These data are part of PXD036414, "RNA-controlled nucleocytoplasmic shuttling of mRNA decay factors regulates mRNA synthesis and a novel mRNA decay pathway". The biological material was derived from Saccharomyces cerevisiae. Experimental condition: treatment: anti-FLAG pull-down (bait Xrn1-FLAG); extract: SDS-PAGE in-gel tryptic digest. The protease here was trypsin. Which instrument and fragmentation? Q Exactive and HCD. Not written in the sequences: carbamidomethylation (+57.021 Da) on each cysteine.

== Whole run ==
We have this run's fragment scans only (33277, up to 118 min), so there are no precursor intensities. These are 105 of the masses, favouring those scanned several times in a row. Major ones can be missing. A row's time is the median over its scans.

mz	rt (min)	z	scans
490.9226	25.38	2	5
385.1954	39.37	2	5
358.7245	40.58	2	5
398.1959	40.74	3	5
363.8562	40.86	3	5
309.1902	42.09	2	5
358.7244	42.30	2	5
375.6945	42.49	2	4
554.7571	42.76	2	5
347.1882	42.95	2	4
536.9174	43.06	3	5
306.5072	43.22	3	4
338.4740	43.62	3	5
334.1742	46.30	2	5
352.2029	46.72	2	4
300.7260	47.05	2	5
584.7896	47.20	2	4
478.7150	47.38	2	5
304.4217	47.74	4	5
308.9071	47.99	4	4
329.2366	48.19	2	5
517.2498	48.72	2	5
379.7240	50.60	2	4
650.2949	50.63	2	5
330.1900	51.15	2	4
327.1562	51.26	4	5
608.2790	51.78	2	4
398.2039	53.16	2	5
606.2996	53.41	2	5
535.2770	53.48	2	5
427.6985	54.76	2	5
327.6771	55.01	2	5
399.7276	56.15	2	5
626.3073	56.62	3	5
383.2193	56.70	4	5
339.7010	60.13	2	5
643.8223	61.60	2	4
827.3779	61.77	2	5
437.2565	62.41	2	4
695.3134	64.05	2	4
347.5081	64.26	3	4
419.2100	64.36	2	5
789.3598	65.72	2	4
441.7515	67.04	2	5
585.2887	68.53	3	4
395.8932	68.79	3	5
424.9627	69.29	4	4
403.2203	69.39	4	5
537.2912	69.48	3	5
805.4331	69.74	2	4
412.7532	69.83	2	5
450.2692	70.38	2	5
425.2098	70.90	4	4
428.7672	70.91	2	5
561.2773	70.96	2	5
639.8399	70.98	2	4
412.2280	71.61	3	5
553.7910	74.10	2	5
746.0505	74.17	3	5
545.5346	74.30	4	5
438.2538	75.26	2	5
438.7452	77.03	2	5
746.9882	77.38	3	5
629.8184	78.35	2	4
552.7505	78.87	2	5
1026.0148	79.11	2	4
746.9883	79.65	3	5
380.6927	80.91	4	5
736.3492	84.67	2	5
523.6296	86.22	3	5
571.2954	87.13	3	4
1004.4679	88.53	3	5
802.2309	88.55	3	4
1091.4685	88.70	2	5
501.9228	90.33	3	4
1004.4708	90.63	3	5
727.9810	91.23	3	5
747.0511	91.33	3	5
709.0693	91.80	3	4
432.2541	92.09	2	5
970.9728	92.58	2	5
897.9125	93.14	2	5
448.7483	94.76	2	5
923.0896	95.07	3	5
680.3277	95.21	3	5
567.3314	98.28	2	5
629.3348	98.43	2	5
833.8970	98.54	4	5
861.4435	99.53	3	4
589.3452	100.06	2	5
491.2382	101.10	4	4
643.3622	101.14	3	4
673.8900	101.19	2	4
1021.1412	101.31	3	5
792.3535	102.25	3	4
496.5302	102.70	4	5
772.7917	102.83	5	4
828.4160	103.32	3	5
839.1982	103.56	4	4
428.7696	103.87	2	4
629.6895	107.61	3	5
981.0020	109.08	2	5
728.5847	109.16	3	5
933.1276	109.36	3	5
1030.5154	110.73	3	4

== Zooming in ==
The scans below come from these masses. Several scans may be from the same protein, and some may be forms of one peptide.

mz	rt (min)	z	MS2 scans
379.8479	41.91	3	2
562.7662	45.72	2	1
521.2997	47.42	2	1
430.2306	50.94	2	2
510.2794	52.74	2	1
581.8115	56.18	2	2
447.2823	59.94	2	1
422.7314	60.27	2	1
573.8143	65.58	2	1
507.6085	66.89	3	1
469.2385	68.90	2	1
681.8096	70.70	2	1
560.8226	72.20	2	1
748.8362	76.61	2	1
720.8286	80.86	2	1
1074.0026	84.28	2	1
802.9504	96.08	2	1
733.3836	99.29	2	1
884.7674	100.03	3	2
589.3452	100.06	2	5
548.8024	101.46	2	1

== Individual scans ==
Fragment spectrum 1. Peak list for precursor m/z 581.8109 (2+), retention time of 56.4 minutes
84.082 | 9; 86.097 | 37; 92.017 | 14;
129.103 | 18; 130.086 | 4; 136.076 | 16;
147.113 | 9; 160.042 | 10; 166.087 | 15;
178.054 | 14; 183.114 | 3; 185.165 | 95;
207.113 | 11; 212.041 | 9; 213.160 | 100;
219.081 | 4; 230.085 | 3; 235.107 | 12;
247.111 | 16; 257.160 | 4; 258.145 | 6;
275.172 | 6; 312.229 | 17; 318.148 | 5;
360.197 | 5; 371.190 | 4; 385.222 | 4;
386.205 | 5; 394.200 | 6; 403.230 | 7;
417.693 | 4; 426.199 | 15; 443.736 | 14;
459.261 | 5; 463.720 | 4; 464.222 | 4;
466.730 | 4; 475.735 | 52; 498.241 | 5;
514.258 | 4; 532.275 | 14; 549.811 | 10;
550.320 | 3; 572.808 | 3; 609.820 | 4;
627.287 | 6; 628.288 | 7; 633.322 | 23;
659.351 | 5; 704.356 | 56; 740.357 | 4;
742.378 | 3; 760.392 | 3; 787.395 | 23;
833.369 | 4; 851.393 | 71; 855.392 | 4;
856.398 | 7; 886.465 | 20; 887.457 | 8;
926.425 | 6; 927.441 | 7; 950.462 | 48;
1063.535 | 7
Possible sequences: {"VLVM[Oxidation]ATEQQK": "99%"}
Source protein: T-complex protein 1 subunit theta (CCT8, P47079)
Peak annotations:
K-17 immonium 84.082
L/I immonium 86.097
y1-18 129.103
y1-17 130.086
y1 147.113
a2 185.165
b2 213.160
int(M[Oxidation]A) 219.081
int(VM[Oxidation]) 247.111
y2-18 257.160
y2-17 258.145
y2 275.172
b3 312.229
int(VM[Oxidation]A) 318.148
int(LVM[Oxidation]) 360.197
y3-18 385.222
y3-17 386.205
y7-64^2 394.200
y3 403.230
y7^2 426.199
y8-64^2 443.736
b4 459.261
y8-18^2 466.730
y8^2 475.735
y4-18 514.258
y4 532.275
parent-64^2 549.811
parent-18^2 572.808
y5 633.322
y6 704.356
b7-18 742.378
b7 760.392
y7-64 787.395
y7 851.393
y8-64 886.465
y8 950.462

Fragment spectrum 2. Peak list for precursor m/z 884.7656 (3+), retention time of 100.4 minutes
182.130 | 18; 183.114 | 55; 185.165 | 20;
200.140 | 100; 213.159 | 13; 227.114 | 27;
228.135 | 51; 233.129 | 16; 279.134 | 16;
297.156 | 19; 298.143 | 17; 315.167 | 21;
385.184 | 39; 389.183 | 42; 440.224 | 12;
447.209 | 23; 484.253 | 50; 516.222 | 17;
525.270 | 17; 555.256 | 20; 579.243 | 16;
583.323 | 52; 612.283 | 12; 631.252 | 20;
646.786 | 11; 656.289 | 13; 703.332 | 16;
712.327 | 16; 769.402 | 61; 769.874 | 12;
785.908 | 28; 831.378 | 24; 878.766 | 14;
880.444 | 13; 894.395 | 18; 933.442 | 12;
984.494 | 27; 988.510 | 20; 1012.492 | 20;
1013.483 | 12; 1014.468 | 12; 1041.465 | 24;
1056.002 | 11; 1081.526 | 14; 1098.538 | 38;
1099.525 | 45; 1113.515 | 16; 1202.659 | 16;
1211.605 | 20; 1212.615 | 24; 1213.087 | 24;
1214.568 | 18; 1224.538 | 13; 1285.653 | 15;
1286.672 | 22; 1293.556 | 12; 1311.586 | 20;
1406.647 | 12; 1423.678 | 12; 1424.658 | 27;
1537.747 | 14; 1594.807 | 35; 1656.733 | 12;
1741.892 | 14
Possible sequences: no peptide assigned

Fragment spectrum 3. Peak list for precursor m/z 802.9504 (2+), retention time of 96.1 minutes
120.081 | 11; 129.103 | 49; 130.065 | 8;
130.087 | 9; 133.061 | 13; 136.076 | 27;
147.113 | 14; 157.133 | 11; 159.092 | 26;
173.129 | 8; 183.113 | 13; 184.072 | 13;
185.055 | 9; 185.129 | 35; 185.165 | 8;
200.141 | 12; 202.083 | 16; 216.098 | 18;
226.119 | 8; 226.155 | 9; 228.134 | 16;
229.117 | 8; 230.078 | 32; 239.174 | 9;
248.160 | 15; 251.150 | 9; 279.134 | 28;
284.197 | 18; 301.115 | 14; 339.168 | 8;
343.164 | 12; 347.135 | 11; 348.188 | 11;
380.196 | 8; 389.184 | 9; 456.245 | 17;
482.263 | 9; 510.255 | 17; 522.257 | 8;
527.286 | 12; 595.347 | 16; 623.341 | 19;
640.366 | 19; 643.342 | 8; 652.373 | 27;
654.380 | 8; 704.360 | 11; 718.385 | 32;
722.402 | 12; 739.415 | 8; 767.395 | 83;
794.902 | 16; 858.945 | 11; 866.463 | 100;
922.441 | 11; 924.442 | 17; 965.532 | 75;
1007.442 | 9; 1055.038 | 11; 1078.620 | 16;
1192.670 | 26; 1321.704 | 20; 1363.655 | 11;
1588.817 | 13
Possible sequences: {"LAVENLVVN[Deamidated]GTFVTK": "99%"}
Source protein: 27S pre-rRNA (guanosine(2922)-2'-O)-methyltransferase (SPB1, P25582)
Peak annotations:
F immonium 120.081
y1-18 129.103
y1-17 130.087
y1 147.113
a2 157.133
b2 185.129
int(NL-28) 200.141
int(NL) 228.134
int(VE) 229.117
y2 248.160
b3 284.197
int(VEN) 343.164
int(VENL) 456.245
b5-17 510.255
b5 527.286
y5 595.347
b6-17 623.341
b6 640.366
y6 652.373
b7-17 722.402
y7 767.395
y8 866.463
y9 965.532
y10 1078.620
y11 1192.670
y12 1321.704

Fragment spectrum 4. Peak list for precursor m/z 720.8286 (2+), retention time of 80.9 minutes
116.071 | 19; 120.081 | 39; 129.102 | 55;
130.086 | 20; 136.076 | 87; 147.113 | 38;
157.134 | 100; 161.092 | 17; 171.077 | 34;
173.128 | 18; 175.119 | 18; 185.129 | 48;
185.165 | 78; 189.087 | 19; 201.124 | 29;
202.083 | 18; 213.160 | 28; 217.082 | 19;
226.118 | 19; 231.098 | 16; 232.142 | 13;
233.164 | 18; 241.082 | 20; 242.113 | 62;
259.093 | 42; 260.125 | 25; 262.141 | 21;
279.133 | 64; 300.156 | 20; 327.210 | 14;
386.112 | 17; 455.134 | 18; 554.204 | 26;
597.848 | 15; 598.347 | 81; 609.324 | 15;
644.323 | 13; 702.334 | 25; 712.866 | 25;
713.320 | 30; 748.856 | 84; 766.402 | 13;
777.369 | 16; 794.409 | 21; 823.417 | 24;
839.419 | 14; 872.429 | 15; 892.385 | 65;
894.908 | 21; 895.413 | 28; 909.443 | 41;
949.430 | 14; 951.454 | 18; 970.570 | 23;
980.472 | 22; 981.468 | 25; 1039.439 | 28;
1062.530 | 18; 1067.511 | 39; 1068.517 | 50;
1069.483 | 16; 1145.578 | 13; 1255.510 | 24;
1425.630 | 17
Possible sequences: no confident match

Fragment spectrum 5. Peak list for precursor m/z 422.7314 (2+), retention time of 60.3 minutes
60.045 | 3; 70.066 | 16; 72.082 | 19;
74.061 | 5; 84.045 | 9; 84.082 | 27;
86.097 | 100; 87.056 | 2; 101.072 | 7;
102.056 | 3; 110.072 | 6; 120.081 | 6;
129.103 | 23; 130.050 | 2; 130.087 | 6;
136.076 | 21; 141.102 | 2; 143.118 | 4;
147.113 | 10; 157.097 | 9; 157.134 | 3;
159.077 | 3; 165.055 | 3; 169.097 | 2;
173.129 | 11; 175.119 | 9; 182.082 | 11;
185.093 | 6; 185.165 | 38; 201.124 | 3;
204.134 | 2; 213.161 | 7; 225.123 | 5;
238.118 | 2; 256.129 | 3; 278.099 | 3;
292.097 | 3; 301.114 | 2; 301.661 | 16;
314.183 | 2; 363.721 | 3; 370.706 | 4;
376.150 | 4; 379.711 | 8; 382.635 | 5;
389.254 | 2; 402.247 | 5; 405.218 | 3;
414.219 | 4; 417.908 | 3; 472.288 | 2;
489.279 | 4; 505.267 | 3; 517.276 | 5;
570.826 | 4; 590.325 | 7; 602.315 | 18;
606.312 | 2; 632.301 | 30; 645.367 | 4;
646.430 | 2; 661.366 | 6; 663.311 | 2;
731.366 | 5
Possible sequences: {"LVDDNLR": "98%"}
Source protein: mRNA transport regulator MTR10 (MTR10, Q99189)
Peak annotations:
V immonium 72.082
L/I immonium 86.097
N immonium 87.056
y1 175.119
a2 185.165
b2 213.161
y3 402.247
parent-17^2 414.219
y4 517.276
y5 632.301
y6 731.366

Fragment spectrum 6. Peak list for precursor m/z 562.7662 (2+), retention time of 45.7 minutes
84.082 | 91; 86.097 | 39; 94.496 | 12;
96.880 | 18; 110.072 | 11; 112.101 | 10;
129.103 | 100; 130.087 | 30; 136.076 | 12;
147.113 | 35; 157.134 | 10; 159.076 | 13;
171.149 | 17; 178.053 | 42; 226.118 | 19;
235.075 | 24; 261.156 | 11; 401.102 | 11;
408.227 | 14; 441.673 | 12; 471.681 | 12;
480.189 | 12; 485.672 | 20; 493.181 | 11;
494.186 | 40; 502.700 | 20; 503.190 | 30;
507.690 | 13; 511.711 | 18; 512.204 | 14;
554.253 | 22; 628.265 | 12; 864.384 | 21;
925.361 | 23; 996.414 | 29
Possible sequences: {"KSEENEFNK": "99%"}
Source protein: Something about silencing protein 10 (SAS10, Q12136)
Peak annotations:
K-17 immonium 84.082
y1-18 129.103
y1-17 130.087
y1 147.113
y2 261.156
y3 408.227
parent-17^2 554.253
b7 864.384
y8 996.414

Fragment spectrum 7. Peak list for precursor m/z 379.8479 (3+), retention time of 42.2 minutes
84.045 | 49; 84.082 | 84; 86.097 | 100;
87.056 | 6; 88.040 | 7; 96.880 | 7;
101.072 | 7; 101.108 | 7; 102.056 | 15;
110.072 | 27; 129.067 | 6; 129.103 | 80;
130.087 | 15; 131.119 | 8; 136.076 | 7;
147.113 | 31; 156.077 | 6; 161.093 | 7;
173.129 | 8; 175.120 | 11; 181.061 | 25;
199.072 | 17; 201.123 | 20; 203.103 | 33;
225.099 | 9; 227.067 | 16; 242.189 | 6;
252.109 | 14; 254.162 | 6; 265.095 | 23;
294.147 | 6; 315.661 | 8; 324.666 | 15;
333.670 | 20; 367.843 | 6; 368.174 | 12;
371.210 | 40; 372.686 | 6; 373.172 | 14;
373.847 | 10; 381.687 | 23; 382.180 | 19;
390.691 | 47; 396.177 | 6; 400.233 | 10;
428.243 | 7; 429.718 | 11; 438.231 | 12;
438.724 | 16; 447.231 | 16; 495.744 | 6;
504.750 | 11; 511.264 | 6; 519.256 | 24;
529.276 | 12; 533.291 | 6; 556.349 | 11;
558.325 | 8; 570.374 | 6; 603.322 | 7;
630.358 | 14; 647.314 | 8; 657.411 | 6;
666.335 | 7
Possible sequences: {"EDLNHTGSHK": "99%"}
Source protein: Tryptophan synthase (TRP5, P00931)
Peak annotations:
E-18 immonium 84.045
K-17 immonium 84.082
L/I immonium 86.097
N immonium 87.056
D immonium 88.040
K immonium 101.108
a1 102.056
H immonium 110.072
y1-18 129.103
y1-17 130.087
y1 147.113
int(SH) 225.099
b2-18 227.067
int(NH) 252.109
y6-18^2 324.666
y6^2 333.670
y3 371.210
parent-18^3 373.847
y7-18^2 381.687
y7-17^2 382.180
y7^2 390.691
y8-18^2 438.231
y8-17^2 438.724
y8^2 447.231
y9-18^2 495.744
y9^2 504.750
y5-18 511.264
y5 529.276
y6 666.335

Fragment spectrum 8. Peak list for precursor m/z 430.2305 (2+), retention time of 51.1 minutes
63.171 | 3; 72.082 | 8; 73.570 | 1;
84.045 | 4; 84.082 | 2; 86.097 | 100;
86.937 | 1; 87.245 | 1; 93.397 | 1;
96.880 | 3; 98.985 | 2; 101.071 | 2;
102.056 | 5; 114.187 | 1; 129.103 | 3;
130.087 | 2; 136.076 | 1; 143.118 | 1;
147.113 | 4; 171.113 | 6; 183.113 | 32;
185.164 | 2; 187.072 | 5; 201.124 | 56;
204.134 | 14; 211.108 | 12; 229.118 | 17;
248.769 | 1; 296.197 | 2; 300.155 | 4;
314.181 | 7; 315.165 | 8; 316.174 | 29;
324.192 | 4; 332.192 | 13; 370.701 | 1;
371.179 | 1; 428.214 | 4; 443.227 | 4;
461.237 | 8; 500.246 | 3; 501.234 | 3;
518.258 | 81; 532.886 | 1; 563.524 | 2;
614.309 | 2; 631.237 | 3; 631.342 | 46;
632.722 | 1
Possible sequences: {"EVLGEQGK": "99%"}
Source protein: Pyruvate kinase 1 (CDC19, P00549)
Peak annotations:
V immonium 72.082
E-18 immonium 84.045
K-17 immonium 84.082
L/I immonium 86.097
Q immonium 101.071
a1 102.056
y1-18 129.103
y1-17 130.087
int(LG-28) 143.118
y1 147.113
int(LG) 171.113
int(GE) 187.072
a2 201.124
y2 204.134
b2-18 211.108
b2 229.118
int(LGE) 300.155
y3-18 314.181
y3-17 315.165
y6^2 316.174
b3-18 324.192
y3 332.192
int(LGEQ) 428.214
y4-18 443.227
y4 461.237
y5-18 500.246
y5-17 501.234
y5 518.258
y6-17 614.309
y6 631.342

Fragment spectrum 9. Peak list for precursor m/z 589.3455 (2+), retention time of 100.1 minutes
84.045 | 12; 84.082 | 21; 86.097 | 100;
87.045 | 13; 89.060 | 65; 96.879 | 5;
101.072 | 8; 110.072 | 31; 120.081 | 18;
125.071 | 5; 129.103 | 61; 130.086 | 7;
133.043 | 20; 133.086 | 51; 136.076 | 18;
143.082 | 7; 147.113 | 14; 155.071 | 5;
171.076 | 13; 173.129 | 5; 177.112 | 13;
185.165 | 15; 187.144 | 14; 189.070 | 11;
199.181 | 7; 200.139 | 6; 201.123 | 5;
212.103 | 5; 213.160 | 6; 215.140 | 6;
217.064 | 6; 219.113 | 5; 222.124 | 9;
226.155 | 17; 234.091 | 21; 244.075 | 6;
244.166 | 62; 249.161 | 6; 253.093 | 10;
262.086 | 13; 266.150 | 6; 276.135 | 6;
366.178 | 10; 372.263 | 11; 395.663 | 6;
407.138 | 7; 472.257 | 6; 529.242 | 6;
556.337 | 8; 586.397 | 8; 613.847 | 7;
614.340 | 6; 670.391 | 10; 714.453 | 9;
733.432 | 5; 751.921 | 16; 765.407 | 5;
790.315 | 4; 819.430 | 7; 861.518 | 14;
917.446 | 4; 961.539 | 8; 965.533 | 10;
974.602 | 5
Possible sequences: none found

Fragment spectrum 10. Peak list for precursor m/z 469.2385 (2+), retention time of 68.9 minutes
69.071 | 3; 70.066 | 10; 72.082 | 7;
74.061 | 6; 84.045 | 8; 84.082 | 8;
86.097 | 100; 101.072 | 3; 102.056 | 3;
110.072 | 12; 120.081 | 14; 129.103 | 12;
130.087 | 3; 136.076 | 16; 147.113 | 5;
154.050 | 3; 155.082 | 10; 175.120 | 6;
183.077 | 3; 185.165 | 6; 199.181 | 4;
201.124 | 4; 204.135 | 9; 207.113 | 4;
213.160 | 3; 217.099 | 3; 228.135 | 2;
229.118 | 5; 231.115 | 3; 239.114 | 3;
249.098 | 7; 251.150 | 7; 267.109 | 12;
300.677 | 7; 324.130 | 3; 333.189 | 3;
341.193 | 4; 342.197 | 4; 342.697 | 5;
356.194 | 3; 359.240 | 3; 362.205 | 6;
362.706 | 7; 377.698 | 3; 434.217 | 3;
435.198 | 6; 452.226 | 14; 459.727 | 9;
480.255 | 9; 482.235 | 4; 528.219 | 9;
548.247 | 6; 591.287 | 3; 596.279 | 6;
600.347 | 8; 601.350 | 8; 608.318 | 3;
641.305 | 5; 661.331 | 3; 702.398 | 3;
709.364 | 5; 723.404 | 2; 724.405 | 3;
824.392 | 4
Possible sequences: {"IDINYSGR": "90%"}
Source protein: U1 small nuclear ribonucleoprotein component PRP42 (PRP42, Q03776)
Peak annotations:
L/I immonium 86.097
Y immonium 136.076
y1 175.120
a2 201.124
b2 229.118
y4 482.235
y5 596.279
y6 709.364
y7 824.392

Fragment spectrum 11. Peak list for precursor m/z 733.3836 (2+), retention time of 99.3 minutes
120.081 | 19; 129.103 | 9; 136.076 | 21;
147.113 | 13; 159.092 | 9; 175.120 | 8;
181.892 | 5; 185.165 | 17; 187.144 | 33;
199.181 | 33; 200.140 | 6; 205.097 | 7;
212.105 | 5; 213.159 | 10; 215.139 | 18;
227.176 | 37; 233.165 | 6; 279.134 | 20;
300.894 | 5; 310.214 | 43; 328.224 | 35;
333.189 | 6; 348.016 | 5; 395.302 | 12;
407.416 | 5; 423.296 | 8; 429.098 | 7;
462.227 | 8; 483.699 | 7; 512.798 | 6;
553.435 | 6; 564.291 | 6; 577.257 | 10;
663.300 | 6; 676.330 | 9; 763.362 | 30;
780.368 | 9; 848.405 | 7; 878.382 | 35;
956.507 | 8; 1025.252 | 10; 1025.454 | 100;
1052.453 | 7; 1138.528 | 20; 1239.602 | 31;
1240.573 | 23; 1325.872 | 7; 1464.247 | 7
Possible sequences: {"LLTIFDSVDESAR": "99%"}
Source protein: Nucleoporin NUP192 (NUP192, P47054)
Peak annotations:
F immonium 120.081
y1 175.120
int(LT-28) 187.144
a2 199.181
int(LT) 215.139
b2 227.176
b3-18 310.214
b3 328.224
y3 333.189
b4-18 423.296
y4 462.227
y5 577.257
y6 676.330
y7 763.362
y8 878.382
y9 1025.454
y10 1138.528
y11 1239.602

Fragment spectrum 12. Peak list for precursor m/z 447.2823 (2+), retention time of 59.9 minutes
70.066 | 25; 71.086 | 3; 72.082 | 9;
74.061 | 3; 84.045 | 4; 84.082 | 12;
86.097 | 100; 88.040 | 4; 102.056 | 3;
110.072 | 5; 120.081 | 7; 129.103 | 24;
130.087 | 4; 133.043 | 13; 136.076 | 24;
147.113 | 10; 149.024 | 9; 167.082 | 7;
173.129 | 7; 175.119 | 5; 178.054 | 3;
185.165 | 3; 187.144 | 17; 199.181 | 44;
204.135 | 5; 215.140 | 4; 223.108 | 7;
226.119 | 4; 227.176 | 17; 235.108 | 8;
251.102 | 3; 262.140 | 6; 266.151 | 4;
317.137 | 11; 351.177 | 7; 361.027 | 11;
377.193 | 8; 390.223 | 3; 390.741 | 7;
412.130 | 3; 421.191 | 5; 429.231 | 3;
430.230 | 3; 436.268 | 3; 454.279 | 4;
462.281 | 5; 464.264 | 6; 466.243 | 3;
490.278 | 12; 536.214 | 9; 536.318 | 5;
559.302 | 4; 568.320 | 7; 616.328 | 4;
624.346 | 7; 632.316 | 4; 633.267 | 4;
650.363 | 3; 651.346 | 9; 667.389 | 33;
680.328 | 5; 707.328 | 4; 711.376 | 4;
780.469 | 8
Possible sequences: {"IIVNHLGK": "99%"}
Source protein: T-complex protein 1 subunit theta (CCT8, P47079)
Peak annotations:
V immonium 72.082
K-17 immonium 84.082
L/I immonium 86.097
H immonium 110.072
y1-18 129.103
y1-17 130.087
y1 147.113
a2 199.181
y2 204.135
b2 227.176
int(VNH) 351.177
y7^2 390.741
y4-18 436.268
y4 454.279
int(IVNH) 464.264
y5 568.320
y6-17 650.363
y6 667.389
y7 780.469

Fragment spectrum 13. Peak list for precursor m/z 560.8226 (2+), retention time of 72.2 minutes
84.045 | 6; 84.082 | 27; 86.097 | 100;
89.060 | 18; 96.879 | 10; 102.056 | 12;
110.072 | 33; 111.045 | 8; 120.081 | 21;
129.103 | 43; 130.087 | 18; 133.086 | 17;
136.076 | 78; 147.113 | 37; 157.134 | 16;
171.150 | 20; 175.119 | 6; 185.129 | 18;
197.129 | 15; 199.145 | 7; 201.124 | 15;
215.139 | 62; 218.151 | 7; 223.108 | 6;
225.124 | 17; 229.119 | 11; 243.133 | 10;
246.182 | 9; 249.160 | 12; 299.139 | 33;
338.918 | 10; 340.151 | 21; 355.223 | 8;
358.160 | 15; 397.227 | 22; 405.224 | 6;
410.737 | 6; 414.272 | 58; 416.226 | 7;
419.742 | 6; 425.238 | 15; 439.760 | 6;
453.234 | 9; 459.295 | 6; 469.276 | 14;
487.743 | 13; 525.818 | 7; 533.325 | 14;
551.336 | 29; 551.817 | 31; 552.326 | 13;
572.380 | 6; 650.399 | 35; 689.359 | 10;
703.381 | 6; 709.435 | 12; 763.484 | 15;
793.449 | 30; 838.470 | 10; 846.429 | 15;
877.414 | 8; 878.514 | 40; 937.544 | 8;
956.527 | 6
Possible sequences: {"ELDIVHPAVK": "99%"}
Source protein: T-complex protein 1 subunit theta (CCT8, P47079)
Peak annotations:
E-18 immonium 84.045
K-17 immonium 84.082
L/I immonium 86.097
a1 102.056
H immonium 110.072
y1-18 129.103
y1-17 130.087
y1 147.113
int(LD-28) 201.124
a2 215.139
b2-18 225.124
int(LD) 229.119
b2 243.133
y2 246.182
b3-18 340.151
b3 358.160
int(VHPA) 405.224
y4 414.272
y8^2 439.760
b4-18 453.234
y5 551.336
parent-18^2 551.817
y6 650.399
b6-18 689.359
y7 763.484
y8 878.514
b9-18 956.527

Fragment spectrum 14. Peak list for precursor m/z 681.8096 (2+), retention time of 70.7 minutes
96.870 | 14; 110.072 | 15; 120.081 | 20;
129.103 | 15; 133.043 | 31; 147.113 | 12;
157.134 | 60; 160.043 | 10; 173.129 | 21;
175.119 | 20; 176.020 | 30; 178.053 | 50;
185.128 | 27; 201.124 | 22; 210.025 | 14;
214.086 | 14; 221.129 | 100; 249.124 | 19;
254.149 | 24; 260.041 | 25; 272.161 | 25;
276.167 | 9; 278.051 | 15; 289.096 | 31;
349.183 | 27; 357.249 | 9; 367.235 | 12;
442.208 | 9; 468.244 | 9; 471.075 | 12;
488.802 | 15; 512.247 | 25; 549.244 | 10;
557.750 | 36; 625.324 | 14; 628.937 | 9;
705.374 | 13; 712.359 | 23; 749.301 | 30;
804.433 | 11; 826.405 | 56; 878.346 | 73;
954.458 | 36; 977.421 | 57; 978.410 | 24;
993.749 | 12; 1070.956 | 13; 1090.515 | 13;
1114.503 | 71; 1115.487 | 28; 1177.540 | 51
Possible sequences: {"TFCQNSLYSSR": "99%"}
Source protein: U1 small nuclear ribonucleoprotein component PRP42 (PRP42, Q03776)
Peak annotations:
F immonium 120.081
C(cam) immonium 133.043
y1 175.119
a2 221.129
b2 249.124
y3 349.183
y4 512.247
y9-17^2 549.244
y9^2 557.750
y5 625.324
y6 712.359
y7 826.405
y8 954.458
y9 1114.503

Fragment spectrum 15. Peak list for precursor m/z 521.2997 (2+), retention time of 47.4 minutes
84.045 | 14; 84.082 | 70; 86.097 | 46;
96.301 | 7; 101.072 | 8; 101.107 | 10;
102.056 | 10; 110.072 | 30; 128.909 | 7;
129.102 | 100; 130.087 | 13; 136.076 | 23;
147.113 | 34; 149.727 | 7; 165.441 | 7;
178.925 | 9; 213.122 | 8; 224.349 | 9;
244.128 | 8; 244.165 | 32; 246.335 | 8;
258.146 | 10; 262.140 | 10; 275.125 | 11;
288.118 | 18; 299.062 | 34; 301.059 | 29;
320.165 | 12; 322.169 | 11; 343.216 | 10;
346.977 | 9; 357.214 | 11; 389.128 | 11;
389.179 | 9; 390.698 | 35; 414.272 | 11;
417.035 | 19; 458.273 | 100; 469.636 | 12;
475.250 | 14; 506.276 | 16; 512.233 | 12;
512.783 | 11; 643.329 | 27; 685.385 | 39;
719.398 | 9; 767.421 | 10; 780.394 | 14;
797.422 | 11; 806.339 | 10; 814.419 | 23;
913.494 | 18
Possible sequences: {"KVEPIAEQK": "99%"}
Source protein: Pre-mRNA-processing protein PRP40 (PRP40, P33203)
Peak annotations:
E-18 immonium 84.045
K-17 immonium 84.082
L/I immonium 86.097
Q immonium 101.072
a1 101.107
E immonium 102.056
y1-18 129.102
y1-17 130.087
y1 147.113
y2-17 258.146
b3 357.214
y4 475.250
parent-17^2 512.783
y6 685.385
b7 767.421
y7 814.419
y8 913.494

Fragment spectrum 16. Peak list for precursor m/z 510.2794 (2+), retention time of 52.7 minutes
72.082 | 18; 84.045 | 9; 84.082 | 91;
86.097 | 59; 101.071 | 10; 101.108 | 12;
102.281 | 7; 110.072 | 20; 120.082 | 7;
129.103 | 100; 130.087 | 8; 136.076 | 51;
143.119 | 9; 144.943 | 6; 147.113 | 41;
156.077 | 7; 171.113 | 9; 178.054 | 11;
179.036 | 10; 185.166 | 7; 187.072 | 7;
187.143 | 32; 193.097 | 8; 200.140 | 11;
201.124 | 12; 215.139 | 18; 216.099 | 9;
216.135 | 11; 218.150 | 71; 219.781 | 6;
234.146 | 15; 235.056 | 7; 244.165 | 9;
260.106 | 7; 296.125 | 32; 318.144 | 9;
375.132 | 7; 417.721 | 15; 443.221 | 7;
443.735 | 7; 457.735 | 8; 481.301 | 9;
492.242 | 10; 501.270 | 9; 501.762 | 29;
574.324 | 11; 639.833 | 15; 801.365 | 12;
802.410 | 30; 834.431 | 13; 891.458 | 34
Possible sequences: {"KGPYLQDAK": "99%"}
Source protein: U1 small nuclear ribonucleoprotein component PRP42 (PRP42, Q03776)
Peak annotations:
Q-17 immonium 84.045
K-17 immonium 84.082
L/I immonium 86.097
Q immonium 101.071
a1 101.108
y1-18 129.103
y1-17 130.087
Y immonium 136.076
y1 147.113
int(DA) 187.072
y2-18 200.140
y2-17 201.124
y2 218.150
int(GPY) 318.144
y7^2 417.721
y4-18 443.221
parent-18^2 501.270
parent-17^2 501.762
y5 574.324
b7 802.410
y7 834.431
y8 891.458

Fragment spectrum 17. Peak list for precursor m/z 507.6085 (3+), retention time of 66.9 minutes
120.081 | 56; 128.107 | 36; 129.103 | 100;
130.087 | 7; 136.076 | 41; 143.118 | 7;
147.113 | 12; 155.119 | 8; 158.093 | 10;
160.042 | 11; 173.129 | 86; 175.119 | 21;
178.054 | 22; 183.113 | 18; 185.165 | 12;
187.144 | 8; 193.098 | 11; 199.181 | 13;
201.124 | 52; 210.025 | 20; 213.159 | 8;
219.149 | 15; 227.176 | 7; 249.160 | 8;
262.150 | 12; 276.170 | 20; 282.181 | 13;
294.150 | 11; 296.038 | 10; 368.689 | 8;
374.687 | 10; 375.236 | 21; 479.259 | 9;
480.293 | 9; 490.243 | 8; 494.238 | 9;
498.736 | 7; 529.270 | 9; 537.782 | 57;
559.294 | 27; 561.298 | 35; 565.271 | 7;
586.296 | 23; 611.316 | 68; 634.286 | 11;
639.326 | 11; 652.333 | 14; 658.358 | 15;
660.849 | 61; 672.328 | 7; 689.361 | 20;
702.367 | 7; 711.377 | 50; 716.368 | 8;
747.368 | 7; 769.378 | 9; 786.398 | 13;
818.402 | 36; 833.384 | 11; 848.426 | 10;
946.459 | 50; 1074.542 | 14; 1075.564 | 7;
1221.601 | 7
Possible sequences: {"VTVFKQEQGEISR": "99%"}
Source protein: T-complex protein 1 subunit theta (CCT8, P47079)
Peak annotations:
F immonium 120.081
y1-17 158.093
a2 173.129
y1 175.119
b2-18 183.113
b2 201.124
y2 262.150
int(FK) 276.170
b3-18 282.181
y3 375.236
y9-17^2 529.270
y9^2 537.782
y5 561.298
y10^2 611.316
y11-17^2 652.333
y11^2 660.849
y6-17 672.328
y6 689.361
y12-18^2 702.367
y12^2 711.377
y7 818.402
y8 946.459
y9 1074.542

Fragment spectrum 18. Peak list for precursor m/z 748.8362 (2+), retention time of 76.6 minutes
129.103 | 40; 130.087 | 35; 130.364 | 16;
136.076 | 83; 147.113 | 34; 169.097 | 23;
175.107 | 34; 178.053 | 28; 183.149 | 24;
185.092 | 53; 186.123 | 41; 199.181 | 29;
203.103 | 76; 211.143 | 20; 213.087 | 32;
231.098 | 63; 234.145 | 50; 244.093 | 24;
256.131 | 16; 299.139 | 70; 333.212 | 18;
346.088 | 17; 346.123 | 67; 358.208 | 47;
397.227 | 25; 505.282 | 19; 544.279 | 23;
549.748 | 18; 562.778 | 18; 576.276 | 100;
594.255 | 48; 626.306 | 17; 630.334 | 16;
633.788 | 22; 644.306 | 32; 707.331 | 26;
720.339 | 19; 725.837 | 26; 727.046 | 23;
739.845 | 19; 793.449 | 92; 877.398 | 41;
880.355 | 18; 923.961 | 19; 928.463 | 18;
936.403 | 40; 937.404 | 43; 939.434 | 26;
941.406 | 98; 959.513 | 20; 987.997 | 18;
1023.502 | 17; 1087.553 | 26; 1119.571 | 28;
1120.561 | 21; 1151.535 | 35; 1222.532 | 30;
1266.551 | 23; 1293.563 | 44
Possible sequences: {"TEDPISM[Oxidation]LGEM[Oxidation]NK": "99%"}
Source protein: 27S pre-rRNA (guanosine(2922)-2'-O)-methyltransferase (SPB1, P25582)
Peak annotations:
y1-18 129.103
y1-17 130.087
y1 147.113
a2 203.103
b2-18 213.087
b2 231.098
b3 346.123
y10-64^2 544.279
y10^2 576.276
y5 594.255
y11^2 633.788
y6 707.331
y8 941.406
y10 1151.535
y11 1266.551

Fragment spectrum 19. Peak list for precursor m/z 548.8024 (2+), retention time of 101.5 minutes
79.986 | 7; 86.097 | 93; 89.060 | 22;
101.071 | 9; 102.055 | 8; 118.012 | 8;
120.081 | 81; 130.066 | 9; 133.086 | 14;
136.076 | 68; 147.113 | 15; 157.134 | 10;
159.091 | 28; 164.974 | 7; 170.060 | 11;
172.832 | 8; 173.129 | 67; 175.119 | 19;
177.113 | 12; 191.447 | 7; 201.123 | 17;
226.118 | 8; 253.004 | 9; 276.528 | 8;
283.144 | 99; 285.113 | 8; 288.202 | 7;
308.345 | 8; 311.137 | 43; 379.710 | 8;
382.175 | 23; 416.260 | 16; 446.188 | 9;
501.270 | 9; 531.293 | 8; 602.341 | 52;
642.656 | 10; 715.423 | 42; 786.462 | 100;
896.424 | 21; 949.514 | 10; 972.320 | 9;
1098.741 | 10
Possible sequences: {"FYALWLQR": "99%"}
Source protein: U1 small nuclear ribonucleoprotein component PRP42 (PRP42, Q03776)
Peak annotations:
L/I immonium 86.097
Q immonium 101.071
F immonium 120.081
Y immonium 136.076
W immonium 159.091
y1 175.119
a2 283.144
b2 311.137
b3 382.175
y3 416.260
y4 602.341
y5 715.423
y6 786.462
y7 949.514

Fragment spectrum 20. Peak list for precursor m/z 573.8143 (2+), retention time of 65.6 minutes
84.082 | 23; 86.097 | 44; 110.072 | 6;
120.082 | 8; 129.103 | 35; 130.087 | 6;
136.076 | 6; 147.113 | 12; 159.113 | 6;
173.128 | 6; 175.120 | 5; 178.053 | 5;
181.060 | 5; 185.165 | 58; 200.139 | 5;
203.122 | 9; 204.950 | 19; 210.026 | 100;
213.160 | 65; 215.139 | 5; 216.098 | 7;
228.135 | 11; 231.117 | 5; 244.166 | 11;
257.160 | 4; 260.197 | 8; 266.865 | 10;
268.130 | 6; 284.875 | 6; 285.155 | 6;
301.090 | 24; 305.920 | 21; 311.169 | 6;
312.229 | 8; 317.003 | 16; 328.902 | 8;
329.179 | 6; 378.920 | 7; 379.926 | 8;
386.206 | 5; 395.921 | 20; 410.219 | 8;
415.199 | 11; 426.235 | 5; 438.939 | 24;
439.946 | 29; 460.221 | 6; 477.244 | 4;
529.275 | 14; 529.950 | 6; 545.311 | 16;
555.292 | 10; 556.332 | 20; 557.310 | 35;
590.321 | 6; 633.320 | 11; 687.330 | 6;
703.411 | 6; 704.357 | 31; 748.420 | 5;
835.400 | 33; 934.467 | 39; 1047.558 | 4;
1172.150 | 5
Against scan 1, this peptide measures about 15.99 Da lighter. Shared peaks include that scan's b2, b3, y1, y5 and y6. Shifted by that mass: that scan's y7 to 835.400, y8 to 934.467.
Possible sequences: {"VLVMATEQQK": "99%"}
Source protein: T-complex protein 1 subunit theta (CCT8, P47079)
Peak annotations:
K-17 immonium 84.082
L/I immonium 86.097
y1-18 129.103
y1-17 130.087
y1 147.113
a2 185.165
b2 213.160
y2-18 257.160
b3 312.229
y3-17 386.206
y5 633.320
y6-17 687.330
y6 704.357
y7 835.400
y8 934.467
y9 1047.558

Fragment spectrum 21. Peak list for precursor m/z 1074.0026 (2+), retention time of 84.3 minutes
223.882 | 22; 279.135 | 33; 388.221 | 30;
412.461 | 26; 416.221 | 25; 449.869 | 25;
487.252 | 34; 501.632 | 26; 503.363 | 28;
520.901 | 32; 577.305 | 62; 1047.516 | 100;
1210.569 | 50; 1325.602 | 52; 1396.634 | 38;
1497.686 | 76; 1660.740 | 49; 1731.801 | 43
Possible sequences: {"ASSGLAYTADYPNATSPDFAK": "90%"}
Source protein: Transcriptional regulatory protein UME6 (UME6, P39001)
Peak annotations:
a5 388.221
b5 416.221
b6 487.252
y5 577.305
y10 1047.516
y11 1210.569
y12 1325.602
y13 1396.634
y14 1497.686
y15 1660.740
y16 1731.801

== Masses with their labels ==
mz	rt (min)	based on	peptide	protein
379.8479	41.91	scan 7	EDLNHTGSHK	TRP5
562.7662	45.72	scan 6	KSEENEFNK	SAS10
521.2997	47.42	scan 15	KVEPIAEQK	PRP40
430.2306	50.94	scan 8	EVLGEQGK	CDC19
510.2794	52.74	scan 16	KGPYLQDAK	PRP42
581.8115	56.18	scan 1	VLVM[Oxidation]ATEQQK	CCT8
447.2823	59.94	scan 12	IIVNHLGK	CCT8
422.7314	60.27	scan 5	LVDDNLR	MTR10
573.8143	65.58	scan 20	VLVMATEQQK	CCT8
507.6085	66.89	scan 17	VTVFKQEQGEISR	CCT8
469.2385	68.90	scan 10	IDINYSGR	PRP42
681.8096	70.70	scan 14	TFCQNSLYSSR	PRP42
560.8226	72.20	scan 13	ELDIVHPAVK	CCT8
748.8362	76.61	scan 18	TEDPISM[Oxidation]LGEM[Oxidation]NK	SPB1
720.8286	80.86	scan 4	unknown	-
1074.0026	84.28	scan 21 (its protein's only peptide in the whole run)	ASSGLAYTADYPNATSPDFAK	UME6 (rests on one peptide)
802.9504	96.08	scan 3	LAVENLVVN[Deamidated]GTFVTK	SPB1
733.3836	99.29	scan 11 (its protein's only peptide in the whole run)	LLTIFDSVDESAR	NUP192 (rests on one peptide)
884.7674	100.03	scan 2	unknown	-
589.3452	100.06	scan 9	unknown	-
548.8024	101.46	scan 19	FYALWLQR	PRP42

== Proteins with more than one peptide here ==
- Scans 1, 12, 13, 17 and 20: 4 peptides of T-complex protein 1 subunit theta (CCT8, P47079). These scans cover residues 54-61, 74-93 and 368-380 of its 568 residues.
- Scans 3 and 18: 2 peptides of 27S pre-rRNA (guanosine(2922)-2'-O)-methyltransferase (SPB1, P25582). These scans cover residues 145-159 and 265-277 of its 841 residues.
- Scans 10, 14, 16 and 19: 4 peptides of U1 small nuclear ribonucleoprotein component PRP42 (PRP42, Q03776). These scans cover residues 182-189, 214-230 and 396-406 of its 544 residues.